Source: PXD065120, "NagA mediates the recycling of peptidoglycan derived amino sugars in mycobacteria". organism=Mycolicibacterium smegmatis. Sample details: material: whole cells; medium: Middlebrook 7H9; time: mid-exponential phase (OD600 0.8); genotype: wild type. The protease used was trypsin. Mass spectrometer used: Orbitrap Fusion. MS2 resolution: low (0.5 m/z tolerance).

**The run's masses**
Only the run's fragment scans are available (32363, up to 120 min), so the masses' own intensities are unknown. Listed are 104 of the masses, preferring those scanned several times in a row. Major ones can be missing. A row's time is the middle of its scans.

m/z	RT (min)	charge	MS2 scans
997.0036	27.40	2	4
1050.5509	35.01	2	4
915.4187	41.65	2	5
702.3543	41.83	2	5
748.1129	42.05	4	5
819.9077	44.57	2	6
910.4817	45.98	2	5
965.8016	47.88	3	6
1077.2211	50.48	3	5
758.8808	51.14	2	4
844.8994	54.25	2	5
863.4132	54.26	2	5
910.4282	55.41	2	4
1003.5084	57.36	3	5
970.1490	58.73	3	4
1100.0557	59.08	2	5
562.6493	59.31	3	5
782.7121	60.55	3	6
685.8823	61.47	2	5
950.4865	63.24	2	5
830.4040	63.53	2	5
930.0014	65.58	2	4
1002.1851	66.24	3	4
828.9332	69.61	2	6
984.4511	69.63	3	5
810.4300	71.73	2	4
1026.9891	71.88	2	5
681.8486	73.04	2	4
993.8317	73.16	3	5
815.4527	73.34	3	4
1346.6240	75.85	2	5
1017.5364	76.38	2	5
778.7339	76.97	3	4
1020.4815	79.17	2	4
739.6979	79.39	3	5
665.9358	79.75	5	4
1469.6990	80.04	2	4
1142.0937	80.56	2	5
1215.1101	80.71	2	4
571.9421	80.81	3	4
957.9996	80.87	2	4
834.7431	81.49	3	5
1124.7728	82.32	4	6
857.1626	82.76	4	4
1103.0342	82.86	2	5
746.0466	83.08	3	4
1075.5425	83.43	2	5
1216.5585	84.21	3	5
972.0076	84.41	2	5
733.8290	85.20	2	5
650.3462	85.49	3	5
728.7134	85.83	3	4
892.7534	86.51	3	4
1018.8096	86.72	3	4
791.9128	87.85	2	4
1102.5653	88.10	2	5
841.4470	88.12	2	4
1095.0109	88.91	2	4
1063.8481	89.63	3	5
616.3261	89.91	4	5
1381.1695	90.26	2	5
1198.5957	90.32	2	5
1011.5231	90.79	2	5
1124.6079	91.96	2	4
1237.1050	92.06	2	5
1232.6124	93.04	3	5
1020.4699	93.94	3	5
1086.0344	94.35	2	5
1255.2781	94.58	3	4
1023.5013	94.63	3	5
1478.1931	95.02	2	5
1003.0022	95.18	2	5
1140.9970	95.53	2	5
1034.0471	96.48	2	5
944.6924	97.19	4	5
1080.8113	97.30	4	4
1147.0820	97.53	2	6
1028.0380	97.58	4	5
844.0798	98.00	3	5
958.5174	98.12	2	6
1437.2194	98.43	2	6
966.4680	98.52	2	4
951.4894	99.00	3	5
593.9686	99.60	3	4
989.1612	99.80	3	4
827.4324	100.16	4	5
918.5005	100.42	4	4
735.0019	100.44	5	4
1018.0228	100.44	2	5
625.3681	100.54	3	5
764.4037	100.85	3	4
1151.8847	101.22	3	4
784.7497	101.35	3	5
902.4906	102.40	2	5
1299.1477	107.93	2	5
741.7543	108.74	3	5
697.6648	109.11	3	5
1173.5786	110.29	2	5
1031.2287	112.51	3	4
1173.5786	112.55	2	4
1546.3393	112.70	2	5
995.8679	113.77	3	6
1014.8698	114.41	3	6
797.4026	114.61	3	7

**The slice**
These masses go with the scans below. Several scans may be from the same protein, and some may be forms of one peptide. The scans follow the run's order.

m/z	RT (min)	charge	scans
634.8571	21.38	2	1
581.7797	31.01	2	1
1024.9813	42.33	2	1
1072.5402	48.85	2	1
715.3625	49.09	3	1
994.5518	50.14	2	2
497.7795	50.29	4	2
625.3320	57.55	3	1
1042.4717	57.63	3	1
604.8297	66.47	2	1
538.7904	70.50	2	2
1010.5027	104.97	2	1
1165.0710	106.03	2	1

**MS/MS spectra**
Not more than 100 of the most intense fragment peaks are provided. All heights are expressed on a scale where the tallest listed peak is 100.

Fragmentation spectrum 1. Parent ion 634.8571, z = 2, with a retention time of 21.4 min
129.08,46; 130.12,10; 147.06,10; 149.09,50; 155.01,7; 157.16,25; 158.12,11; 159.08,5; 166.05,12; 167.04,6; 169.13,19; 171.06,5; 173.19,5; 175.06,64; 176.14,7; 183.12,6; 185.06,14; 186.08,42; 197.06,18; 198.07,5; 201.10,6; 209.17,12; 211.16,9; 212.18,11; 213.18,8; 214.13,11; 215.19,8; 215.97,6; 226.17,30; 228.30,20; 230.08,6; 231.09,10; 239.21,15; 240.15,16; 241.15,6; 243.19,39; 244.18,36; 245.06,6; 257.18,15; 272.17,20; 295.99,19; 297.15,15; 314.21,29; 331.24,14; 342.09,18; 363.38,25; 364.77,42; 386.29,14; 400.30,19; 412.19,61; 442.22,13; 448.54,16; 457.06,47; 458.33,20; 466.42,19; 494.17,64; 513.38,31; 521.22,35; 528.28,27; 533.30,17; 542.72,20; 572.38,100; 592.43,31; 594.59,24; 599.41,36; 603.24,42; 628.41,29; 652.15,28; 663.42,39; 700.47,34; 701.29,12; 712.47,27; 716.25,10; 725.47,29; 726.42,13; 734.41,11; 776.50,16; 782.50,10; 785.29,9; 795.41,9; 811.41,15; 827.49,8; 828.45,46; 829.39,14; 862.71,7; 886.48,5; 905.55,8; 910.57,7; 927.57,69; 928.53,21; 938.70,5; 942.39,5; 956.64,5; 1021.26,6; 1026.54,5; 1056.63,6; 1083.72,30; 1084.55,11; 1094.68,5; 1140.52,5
Match: GQGVVQKPNVSR (0.99)
Assigned peaks:
572.38	y(5)
927.57	y(8)
175.06	y(1)
828.45	y(7)
186.08	b(2)
243.19	b(3)
700.47	y(6)
226.17	b(3)-17
1083.72	y(10)
314.21	a(4)
157.16	y(1)-18
928.53	y(8)+i
169.13	b(2)-17
776.50	b(8)-18
829.39	y(7)+i
701.29	y(6)+i
1084.55	y(10)+i
910.57	y(8)-17
1026.54	y(9)
1094.68	b(11)

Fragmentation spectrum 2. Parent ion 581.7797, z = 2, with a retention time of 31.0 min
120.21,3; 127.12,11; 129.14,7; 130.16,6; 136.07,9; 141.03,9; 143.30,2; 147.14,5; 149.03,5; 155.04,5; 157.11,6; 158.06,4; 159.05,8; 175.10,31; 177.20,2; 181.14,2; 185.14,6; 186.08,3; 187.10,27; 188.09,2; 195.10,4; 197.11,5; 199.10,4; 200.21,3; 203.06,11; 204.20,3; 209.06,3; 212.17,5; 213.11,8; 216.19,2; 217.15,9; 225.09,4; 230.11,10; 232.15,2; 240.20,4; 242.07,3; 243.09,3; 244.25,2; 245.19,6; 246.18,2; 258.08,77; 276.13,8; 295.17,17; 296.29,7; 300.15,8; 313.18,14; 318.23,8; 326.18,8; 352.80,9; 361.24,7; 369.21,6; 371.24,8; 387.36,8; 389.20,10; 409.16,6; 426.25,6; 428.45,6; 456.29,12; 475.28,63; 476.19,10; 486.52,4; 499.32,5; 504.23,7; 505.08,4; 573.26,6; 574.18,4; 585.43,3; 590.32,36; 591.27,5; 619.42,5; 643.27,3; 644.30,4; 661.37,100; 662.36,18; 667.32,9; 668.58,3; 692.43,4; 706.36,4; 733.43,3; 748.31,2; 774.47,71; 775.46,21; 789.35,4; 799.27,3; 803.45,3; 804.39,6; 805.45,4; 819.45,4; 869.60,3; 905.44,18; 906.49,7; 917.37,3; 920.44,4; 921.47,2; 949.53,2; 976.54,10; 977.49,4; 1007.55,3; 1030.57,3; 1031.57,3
Match: ADAMLADAQTR (0.99)
Assigned peaks:
661.37	y(6)
258.08	b(3)
774.47	y(7)
475.28	y(4)
590.32	y(5)
175.10	y(1)
187.10	b(2)
775.46	y(7)+i
662.36	y(6)+i
905.44	y(8)
389.20	b(4)
230.11	a(3)
976.54	y(9)
476.19	y(4)+i
159.05	a(2)
276.13	y(2)
371.24	b(4)-18
906.49	y(8)+i
361.24	a(4)
157.11	y(1)-18
591.27	y(5)+i
240.20	b(3)-18
644.30	y(6)-17
977.49	y(9)+i

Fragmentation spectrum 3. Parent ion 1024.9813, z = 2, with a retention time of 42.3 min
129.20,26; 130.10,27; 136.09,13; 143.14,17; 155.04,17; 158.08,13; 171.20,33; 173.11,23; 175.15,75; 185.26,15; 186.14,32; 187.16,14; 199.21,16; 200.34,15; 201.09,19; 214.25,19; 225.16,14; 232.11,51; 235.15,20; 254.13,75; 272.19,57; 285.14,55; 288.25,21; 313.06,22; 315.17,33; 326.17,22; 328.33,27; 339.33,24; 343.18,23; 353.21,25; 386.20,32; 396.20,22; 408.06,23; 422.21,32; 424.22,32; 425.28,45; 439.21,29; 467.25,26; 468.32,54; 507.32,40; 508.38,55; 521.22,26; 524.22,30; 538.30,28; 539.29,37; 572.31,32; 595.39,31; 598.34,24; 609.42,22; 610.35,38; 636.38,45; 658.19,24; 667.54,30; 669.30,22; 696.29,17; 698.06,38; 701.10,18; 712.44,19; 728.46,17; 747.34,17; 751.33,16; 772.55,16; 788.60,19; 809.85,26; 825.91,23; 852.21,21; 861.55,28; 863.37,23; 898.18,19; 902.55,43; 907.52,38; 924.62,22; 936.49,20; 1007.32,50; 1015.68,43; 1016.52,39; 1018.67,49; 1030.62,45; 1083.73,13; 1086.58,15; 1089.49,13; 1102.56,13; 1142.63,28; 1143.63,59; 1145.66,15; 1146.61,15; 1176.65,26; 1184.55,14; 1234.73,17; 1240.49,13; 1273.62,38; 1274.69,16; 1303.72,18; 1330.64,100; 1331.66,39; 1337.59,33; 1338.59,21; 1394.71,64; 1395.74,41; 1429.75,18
Match: GITVNAVGPGTTETDM[Oxidation]NAER (0.99)
Assigned peaks:
254.13	b(3)-18
175.15	y(1)
1394.71	y(13)
272.19	b(3)
468.32	b(5)-17
636.38	y(5)
1015.68	prec-18^2
1395.74	y(13)+i
698.06	y(13)^2
539.29	b(6)-17
171.20	b(2)
1337.59	y(12)
538.30	b(6)-18
467.25	b(5)-18
353.21	b(4)-18
343.18	a(4)
669.30	y(12)^2
1338.59	y(12)+i
852.21	y(7)
712.44	b(8)
143.14	a(2)
747.34	y(14)^2
751.33	y(6)
1240.49	y(11)
158.08	y(1)-17

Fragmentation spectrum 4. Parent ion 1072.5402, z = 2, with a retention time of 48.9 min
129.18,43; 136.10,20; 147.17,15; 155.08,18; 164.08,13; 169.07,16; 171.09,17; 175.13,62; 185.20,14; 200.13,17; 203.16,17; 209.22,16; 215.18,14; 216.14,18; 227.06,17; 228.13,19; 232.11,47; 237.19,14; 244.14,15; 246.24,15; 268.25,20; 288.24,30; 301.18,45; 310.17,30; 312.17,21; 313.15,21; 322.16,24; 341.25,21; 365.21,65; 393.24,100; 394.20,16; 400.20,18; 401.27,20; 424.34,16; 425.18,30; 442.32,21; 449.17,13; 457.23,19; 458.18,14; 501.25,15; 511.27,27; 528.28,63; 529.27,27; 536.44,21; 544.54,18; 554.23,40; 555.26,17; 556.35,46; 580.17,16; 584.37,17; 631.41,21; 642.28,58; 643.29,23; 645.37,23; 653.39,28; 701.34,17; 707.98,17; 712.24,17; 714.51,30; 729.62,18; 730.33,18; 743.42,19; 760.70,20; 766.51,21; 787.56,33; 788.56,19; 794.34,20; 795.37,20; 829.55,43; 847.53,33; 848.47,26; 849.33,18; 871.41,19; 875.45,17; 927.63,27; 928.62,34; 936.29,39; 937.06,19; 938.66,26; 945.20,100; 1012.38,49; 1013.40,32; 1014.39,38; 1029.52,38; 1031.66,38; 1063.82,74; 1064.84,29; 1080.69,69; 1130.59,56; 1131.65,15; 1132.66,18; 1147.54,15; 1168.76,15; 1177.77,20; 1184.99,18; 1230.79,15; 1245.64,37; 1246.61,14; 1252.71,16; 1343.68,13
Match: VGVHYGTNADTAEQTAQLIR (0.99)
Assigned peaks:
945.20	y(17)^2
393.24	b(4)
1063.82	prec-18^2
365.21	a(4)
528.28	a(5)
175.13	y(1)
1130.59	y(10)
556.35	b(5)
129.18	a(2)
829.55	y(7)
1029.52	y(9)
1014.39	b(10)
1245.64	y(11)
288.24	y(2)
766.51	y(14)^2
401.27	y(3)
136.10	Imm-Y
871.41	a(9)
228.13	a(3)
701.34	y(6)
394.20	b(4)+i
1131.65	y(10)+i
1246.61	y(11)+i

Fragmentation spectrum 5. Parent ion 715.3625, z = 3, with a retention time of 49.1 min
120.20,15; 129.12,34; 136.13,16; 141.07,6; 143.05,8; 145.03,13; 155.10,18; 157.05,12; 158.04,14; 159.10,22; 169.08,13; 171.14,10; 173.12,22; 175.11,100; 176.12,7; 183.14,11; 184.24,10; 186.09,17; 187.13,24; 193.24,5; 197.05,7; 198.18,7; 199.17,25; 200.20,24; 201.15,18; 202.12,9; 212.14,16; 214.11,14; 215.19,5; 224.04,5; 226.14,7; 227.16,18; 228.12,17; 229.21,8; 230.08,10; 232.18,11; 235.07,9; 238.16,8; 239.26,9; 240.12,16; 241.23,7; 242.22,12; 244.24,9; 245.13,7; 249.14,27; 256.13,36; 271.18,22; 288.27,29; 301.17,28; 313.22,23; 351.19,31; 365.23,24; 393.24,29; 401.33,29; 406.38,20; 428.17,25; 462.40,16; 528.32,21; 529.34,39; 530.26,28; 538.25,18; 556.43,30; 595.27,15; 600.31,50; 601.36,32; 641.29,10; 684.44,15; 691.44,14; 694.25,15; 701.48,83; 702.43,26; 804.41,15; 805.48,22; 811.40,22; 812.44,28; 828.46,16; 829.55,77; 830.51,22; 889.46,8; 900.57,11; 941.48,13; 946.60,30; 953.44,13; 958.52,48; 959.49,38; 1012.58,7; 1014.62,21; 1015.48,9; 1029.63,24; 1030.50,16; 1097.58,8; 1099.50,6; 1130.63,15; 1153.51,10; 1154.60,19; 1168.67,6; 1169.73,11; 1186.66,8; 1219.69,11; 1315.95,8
Same neutral mass as scan 4, in a different charge state and at about the same time. Recurring here: that scan's b(4), y(1), y(2), y(3), y(6), y(7), y(9) and y(10).
Match: VGVHYGTNADTAEQTAQLIR (0.99)
Assigned peaks:
175.11	y(1)
701.48	y(6)
829.55	y(7)
600.31	y(5)
958.52	y(8)
529.34	y(4)
256.13	b(3)
129.12	a(2)
351.19	y(6)^2
393.24	b(4)
288.27	y(2)
401.33	y(3)
812.44	y(7)-17
702.43	y(6)+i
1029.63	y(9)
365.23	a(4)
271.18	y(2)-17
811.40	b(8)-17
830.51	y(7)+i
528.32	a(5)
1030.50	y(9)+i
828.46	b(8)
136.13	Imm-Y
1130.63	y(10)
684.44	y(6)-17
157.05	b(2) or y(1)-18
1097.58	b(11)-18
1186.66	b(12)
238.16	b(3)-18
1012.58	y(9)-17
197.05	b(4)^2
1168.67	b(12)-18

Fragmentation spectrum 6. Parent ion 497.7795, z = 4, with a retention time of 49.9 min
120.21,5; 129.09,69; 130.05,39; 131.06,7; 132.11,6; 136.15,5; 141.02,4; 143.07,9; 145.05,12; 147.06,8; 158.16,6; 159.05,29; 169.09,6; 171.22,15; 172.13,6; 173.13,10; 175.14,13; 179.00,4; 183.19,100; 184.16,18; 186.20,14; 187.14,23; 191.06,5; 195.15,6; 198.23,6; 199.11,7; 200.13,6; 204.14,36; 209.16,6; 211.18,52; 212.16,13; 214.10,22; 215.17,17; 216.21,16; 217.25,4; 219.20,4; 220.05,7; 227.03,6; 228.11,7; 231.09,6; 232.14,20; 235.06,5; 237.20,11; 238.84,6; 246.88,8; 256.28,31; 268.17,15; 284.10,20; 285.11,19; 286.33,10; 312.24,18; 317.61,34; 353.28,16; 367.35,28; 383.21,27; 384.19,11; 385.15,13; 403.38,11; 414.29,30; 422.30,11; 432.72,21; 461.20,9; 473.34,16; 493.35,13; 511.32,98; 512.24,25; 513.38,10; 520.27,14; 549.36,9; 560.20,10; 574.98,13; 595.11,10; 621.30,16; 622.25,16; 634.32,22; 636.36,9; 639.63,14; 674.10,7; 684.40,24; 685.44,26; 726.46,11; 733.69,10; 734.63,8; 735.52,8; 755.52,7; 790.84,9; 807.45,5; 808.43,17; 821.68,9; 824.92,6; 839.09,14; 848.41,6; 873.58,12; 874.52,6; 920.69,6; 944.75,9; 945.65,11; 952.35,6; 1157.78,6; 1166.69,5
Match: PLTPADVHNVAFSKPPIGK (0.99)
Assigned peaks:
183.19	a(2)
511.32	y(5)
129.09	y(1)-18
211.18	b(2)
204.14	y(2)
256.28	y(5)^2
414.29	y(4)
512.24	y(5)+i
187.14	y(2)-17
312.24	b(3)
839.09	y(16)^2
186.20	y(2)-18
873.58	y(8)
726.46	y(7)
549.36	b(11)-18^2
147.06	y(1)
874.52	y(8)+i
1157.78	y(11)
120.21	Imm-F

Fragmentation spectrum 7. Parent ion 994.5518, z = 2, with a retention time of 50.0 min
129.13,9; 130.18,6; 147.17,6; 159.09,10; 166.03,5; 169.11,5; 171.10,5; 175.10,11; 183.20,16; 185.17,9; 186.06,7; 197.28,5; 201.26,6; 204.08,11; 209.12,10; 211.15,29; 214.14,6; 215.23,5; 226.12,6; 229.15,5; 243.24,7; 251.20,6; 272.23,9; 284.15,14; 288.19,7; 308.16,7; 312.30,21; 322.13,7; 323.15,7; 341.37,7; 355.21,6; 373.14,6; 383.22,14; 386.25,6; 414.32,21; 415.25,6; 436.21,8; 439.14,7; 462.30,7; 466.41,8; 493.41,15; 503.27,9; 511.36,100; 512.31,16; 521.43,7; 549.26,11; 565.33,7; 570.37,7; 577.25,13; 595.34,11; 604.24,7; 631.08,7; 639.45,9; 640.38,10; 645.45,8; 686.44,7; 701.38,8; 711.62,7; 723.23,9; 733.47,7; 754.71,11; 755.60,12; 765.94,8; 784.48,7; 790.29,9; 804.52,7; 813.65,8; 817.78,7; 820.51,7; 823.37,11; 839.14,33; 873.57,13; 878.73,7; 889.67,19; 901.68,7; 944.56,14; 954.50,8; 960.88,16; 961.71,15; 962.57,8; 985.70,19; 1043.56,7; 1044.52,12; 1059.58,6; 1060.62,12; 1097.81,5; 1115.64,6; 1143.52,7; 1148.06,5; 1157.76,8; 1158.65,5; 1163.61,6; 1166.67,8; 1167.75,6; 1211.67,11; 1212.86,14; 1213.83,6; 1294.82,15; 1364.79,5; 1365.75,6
The same neutral mass as scan 6, at another charge and at about the same time. The peaks in common include scan 6's b(3), y(1), y(2), y(4), y(5), y(8), y(11) and y(16)^2.
Match: PLTPADVHNVAFSKPPIGK (0.99)
Assigned peaks:
511.36	y(5)
839.14	y(16)^2
211.15	b(2)
414.32	y(4)
312.30	b(3)
985.70	prec-18^2
889.67	y(17)^2
512.31	y(5)+i
183.20	a(2)
1294.82	y(12)
493.41	y(5)-18
284.15	a(3)
944.56	y(9)
873.57	y(8)
577.25	b(6)-18
1044.52	b(10)
595.34	b(6)
204.08	y(2)
129.13	y(1)-18
639.45	y(6)
1157.76	y(11)
462.30	b(5)-18
147.17	y(1)
415.25	y(4)+i
1115.64	b(11)
1158.65	y(11)+i

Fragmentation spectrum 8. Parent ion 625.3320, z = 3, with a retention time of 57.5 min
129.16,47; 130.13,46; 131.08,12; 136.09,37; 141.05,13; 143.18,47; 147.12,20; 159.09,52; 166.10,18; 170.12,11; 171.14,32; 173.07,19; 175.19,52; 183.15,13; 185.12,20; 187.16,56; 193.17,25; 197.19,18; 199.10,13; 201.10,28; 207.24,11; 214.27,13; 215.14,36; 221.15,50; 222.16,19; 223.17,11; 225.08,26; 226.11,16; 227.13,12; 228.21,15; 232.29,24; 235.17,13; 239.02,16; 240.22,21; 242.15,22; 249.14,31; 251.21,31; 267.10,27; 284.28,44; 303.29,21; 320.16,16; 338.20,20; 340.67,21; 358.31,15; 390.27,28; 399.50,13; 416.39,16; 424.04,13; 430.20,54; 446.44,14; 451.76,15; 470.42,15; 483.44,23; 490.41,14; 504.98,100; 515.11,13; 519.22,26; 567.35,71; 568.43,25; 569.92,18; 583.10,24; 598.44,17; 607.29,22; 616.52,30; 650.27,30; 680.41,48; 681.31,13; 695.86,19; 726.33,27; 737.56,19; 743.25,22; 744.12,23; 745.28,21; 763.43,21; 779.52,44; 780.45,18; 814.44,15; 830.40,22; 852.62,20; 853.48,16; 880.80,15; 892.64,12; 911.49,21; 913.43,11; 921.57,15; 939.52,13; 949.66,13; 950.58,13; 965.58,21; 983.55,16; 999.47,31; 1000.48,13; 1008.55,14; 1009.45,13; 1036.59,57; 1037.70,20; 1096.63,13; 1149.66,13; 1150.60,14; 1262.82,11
Match: AVLTGPC[Carbamidomethyl]EHALGTHRVR (0.70)
Assigned peaks:
567.35	y(4)
1036.59	b(10)
430.20	y(3)
175.19	y(1)
143.18	a(2)
284.28	b(3)
171.14	b(2)
568.43	y(4)+i
483.44	b(9)^2
965.58	b(9)
1037.70	b(10)+i
852.62	y(15)^2
1149.66	b(11)

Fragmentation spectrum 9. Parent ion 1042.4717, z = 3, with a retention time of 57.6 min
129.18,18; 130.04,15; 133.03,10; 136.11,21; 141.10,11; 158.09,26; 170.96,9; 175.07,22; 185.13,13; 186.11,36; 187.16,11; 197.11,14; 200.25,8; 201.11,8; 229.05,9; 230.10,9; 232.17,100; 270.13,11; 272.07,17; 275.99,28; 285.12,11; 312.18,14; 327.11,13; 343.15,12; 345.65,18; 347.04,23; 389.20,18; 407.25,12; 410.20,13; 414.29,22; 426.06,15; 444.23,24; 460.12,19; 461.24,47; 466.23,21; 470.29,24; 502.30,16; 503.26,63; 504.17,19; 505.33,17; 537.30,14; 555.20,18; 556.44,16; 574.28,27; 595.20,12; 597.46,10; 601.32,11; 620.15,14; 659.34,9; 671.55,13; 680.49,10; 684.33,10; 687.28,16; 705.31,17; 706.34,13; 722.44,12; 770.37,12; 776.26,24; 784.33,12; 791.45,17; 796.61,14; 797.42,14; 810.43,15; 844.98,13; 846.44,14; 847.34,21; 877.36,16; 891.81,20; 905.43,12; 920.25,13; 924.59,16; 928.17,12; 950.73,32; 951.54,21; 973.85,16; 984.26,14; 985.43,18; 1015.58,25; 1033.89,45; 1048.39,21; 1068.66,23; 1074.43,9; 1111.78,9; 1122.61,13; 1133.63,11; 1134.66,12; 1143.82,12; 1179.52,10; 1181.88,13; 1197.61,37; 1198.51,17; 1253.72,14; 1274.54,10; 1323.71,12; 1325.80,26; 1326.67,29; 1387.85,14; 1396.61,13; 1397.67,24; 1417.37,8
Match: ETWDSATSTWVTDAAMDTPIAAEAEQATR (0.90)
Assigned peaks:
1033.89	b(19)^2
275.99	y(2)
776.26	b(14)^2
347.04	y(3)
175.07	y(1)
985.43	b(18)^2
877.36	b(16)^2

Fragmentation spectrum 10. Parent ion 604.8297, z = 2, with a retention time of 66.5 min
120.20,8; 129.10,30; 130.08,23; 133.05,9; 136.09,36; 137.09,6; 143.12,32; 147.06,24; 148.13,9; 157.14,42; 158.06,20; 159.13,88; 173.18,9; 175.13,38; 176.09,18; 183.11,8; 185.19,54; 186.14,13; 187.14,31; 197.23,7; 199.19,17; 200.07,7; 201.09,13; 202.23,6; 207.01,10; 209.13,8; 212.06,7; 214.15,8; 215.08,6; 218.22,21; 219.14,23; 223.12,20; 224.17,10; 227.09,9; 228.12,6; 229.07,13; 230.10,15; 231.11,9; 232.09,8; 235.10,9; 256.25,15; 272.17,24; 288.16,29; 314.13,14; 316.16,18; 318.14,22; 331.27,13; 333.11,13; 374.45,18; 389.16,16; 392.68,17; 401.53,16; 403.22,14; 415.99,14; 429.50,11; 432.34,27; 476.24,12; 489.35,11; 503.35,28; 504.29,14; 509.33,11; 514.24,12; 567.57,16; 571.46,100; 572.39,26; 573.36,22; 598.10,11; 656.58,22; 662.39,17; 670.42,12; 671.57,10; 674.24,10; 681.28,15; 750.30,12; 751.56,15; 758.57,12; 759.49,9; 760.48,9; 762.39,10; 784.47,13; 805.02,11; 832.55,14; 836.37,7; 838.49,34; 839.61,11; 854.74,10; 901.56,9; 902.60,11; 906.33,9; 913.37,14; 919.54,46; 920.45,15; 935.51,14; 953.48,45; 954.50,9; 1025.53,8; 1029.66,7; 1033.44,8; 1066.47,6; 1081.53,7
Match: AALDSFTATLAK (0.99)
Assigned peaks:
953.48	y(9)
838.49	y(8)
143.12	b(2)
129.10	y(1)-18
503.35	y(5)
432.34	y(4)
147.06	y(1)
218.22	y(2)
751.56	y(7)
256.25	b(3)
935.51	y(9)-18
331.27	y(3)
839.61	y(8)+i
954.50	y(9)+i
120.20	Imm-F
1066.47	y(10)

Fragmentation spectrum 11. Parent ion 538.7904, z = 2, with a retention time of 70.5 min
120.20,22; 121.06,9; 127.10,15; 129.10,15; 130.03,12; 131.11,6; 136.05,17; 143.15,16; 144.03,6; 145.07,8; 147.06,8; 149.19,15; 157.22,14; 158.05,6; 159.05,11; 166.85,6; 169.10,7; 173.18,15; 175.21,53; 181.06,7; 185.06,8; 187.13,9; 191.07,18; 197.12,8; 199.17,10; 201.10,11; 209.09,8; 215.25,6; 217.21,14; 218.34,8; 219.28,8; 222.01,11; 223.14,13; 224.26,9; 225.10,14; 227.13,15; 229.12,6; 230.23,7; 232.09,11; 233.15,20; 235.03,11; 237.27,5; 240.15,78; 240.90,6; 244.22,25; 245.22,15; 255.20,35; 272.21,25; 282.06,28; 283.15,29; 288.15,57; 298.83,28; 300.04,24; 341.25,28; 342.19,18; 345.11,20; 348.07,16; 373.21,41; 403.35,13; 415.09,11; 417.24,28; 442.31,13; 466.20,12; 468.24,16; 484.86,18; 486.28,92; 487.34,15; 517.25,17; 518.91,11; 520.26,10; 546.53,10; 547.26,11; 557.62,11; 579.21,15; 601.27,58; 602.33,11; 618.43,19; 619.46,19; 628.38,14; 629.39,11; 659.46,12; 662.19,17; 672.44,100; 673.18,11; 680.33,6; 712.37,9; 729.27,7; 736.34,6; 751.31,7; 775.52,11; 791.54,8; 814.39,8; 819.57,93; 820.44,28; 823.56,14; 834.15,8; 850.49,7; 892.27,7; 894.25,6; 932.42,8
Match: GSIFADLTPR (0.99)
Assigned peaks:
672.44	y(6)
819.57	y(7)
486.28	y(4)
240.15	b(3)-18
601.27	y(5)
175.21	y(1)
373.21	y(3)
255.20	y(2)-17
820.44	y(7)+i
272.21	y(2)
120.20	Imm-F
127.10	b(2)-18
487.34	y(4)+i
157.22	y(1)-18
602.33	y(5)+i
932.42	y(8)
145.07	b(2)
230.23	a(3)

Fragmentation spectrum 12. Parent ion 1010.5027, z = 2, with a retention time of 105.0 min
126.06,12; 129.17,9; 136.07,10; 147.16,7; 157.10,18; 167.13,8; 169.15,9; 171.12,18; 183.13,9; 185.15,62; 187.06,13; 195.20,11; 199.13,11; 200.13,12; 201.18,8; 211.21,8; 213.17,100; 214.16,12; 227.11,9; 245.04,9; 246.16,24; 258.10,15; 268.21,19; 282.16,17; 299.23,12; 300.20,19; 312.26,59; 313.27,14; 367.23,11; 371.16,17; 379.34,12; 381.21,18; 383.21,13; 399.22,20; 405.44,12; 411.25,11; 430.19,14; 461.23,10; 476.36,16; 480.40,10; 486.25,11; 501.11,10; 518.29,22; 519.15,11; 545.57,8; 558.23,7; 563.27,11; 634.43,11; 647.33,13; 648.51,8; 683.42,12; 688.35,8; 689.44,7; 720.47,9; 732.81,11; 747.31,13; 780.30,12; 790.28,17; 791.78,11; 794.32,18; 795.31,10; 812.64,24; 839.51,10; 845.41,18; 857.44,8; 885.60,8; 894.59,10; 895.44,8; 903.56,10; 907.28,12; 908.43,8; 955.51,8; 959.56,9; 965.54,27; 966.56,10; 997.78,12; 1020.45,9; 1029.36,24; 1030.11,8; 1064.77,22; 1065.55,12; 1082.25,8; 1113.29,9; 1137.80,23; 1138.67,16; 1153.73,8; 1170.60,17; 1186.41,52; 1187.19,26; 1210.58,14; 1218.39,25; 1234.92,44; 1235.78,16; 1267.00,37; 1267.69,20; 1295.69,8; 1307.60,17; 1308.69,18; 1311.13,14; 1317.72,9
Match: VAQADDISGVVAFLASDDAR (0.90)
Assigned peaks:
965.54	y(9)
246.16	y(2)
1064.77	y(10)
157.10	y(1)-18
171.12	b(2)
282.16	b(3)-17
1307.60	y(13)
476.36	y(4)
747.31	y(7)
299.23	b(3)
563.27	y(5)
634.43	y(6)
894.59	y(8)
966.56	y(9)+i
839.51	b(9)-18
857.44	b(9)
895.44	y(8)+i

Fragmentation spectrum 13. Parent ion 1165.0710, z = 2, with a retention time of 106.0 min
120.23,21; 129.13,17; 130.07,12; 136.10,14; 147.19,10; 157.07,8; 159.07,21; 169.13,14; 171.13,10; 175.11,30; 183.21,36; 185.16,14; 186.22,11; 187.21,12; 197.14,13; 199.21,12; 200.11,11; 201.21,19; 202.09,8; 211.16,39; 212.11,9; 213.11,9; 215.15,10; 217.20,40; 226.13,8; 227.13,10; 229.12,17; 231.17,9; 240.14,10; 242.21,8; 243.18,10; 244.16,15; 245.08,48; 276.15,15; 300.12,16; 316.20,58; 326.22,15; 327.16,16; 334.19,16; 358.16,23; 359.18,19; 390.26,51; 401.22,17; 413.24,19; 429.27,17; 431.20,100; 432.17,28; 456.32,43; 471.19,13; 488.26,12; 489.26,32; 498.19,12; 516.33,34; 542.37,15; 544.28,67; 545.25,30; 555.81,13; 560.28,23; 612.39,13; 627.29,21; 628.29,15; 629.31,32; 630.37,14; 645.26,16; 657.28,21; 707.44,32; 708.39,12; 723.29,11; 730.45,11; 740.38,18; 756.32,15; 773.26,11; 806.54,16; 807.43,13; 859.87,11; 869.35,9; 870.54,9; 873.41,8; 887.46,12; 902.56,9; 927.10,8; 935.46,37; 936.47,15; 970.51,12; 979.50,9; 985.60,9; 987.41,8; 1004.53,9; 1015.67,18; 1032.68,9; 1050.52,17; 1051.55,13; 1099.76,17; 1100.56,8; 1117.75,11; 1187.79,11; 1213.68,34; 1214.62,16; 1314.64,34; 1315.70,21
Match: IPFADLTEQTYDEVFAVNTR (0.99)
Assigned peaks:
544.28	b(5)
390.26	y(3)
211.16	b(2)
935.46	y(8)
183.21	a(2)
1314.64	y(11)
1213.68	y(10)
489.26	y(4)
629.31	a(6)
707.44	y(6)
175.11	y(1)
545.25	b(5)+i
358.16	b(3)
560.28	y(5)
657.28	b(6)
1315.70	y(11)+i
740.38	b(7)-18
401.22	a(4)
1050.52	y(9)
429.27	b(4)
1214.62	y(10)+i
806.54	y(7)
936.47	y(8)+i
276.15	y(2)
136.10	Imm-Y
1051.55	y(9)+i
708.39	y(6)+i
887.46	b(8)
730.45	a(7)
869.35	b(8)-18
157.07	y(1)-18

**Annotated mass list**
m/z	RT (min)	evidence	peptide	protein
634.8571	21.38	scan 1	GQGVVQKPNVSR	Soj family protein (A0R7J4)
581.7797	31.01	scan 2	ADAMLADAQTR	wag31
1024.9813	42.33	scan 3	GITVNAVGPGTTETDM[Oxidation]NAER	3-ketoacyl-ACP/CoA redutase (A0QU03)
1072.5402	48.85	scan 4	VGVHYGTNADTAEQTAQLIR	3-ketoacyl-ACP/CoA redutase (A0QU03)
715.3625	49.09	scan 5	VGVHYGTNADTAEQTAQLIR	3-ketoacyl-ACP/CoA redutase (A0QU03)
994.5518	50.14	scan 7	PLTPADVHNVAFSKPPIGK	wag31
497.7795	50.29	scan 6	PLTPADVHNVAFSKPPIGK	wag31
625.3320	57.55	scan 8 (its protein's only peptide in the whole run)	AVLTGPC[Carbamidomethyl]EHALGTHRVR (uncertain)	Peroxisomal-coenzyme A synthetase (A0R303), if the peptide is right (rests on one peptide)
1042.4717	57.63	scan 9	ETWDSATSTWVTDAAMDTPIAAEAEQATR	Soj family protein (A0R7J4)
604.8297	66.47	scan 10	AALDSFTATLAK	3-ketoacyl-ACP/CoA redutase (A0QU03)
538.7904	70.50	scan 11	GSIFADLTPR	SGNH hydrolase-type esterase domain-containing protein (A0QY05)
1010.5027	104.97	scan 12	VAQADDISGVVAFLASDDAR	3-ketoacyl-ACP/CoA redutase (A0QU03)
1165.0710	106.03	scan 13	IPFADLTEQTYDEVFAVNTR	3-ketoacyl-ACP/CoA redutase (A0QU03)

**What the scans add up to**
- Scans 1 and 9: 2 peptides of Soj family protein (MSMEG_6939, A0R7J4). These scans cover residues 8-48 of its 323 residues.
- Scans 2, 6 and 7: 2 peptides of Cell wall synthesis protein Wag31 (wag31, A0R006). These scans cover residues 2-20 and 168-178 of its 272 residues.
- Scans 3, 4, 5, 10, 12 and 13: 5 peptides of 3-ketoacyl-ACP/CoA redutase (MSMEG_2029, A0QU03). These scans cover residues 36-55, 102-121, 164-175, 181-200 and 219-238 of its 253 residues.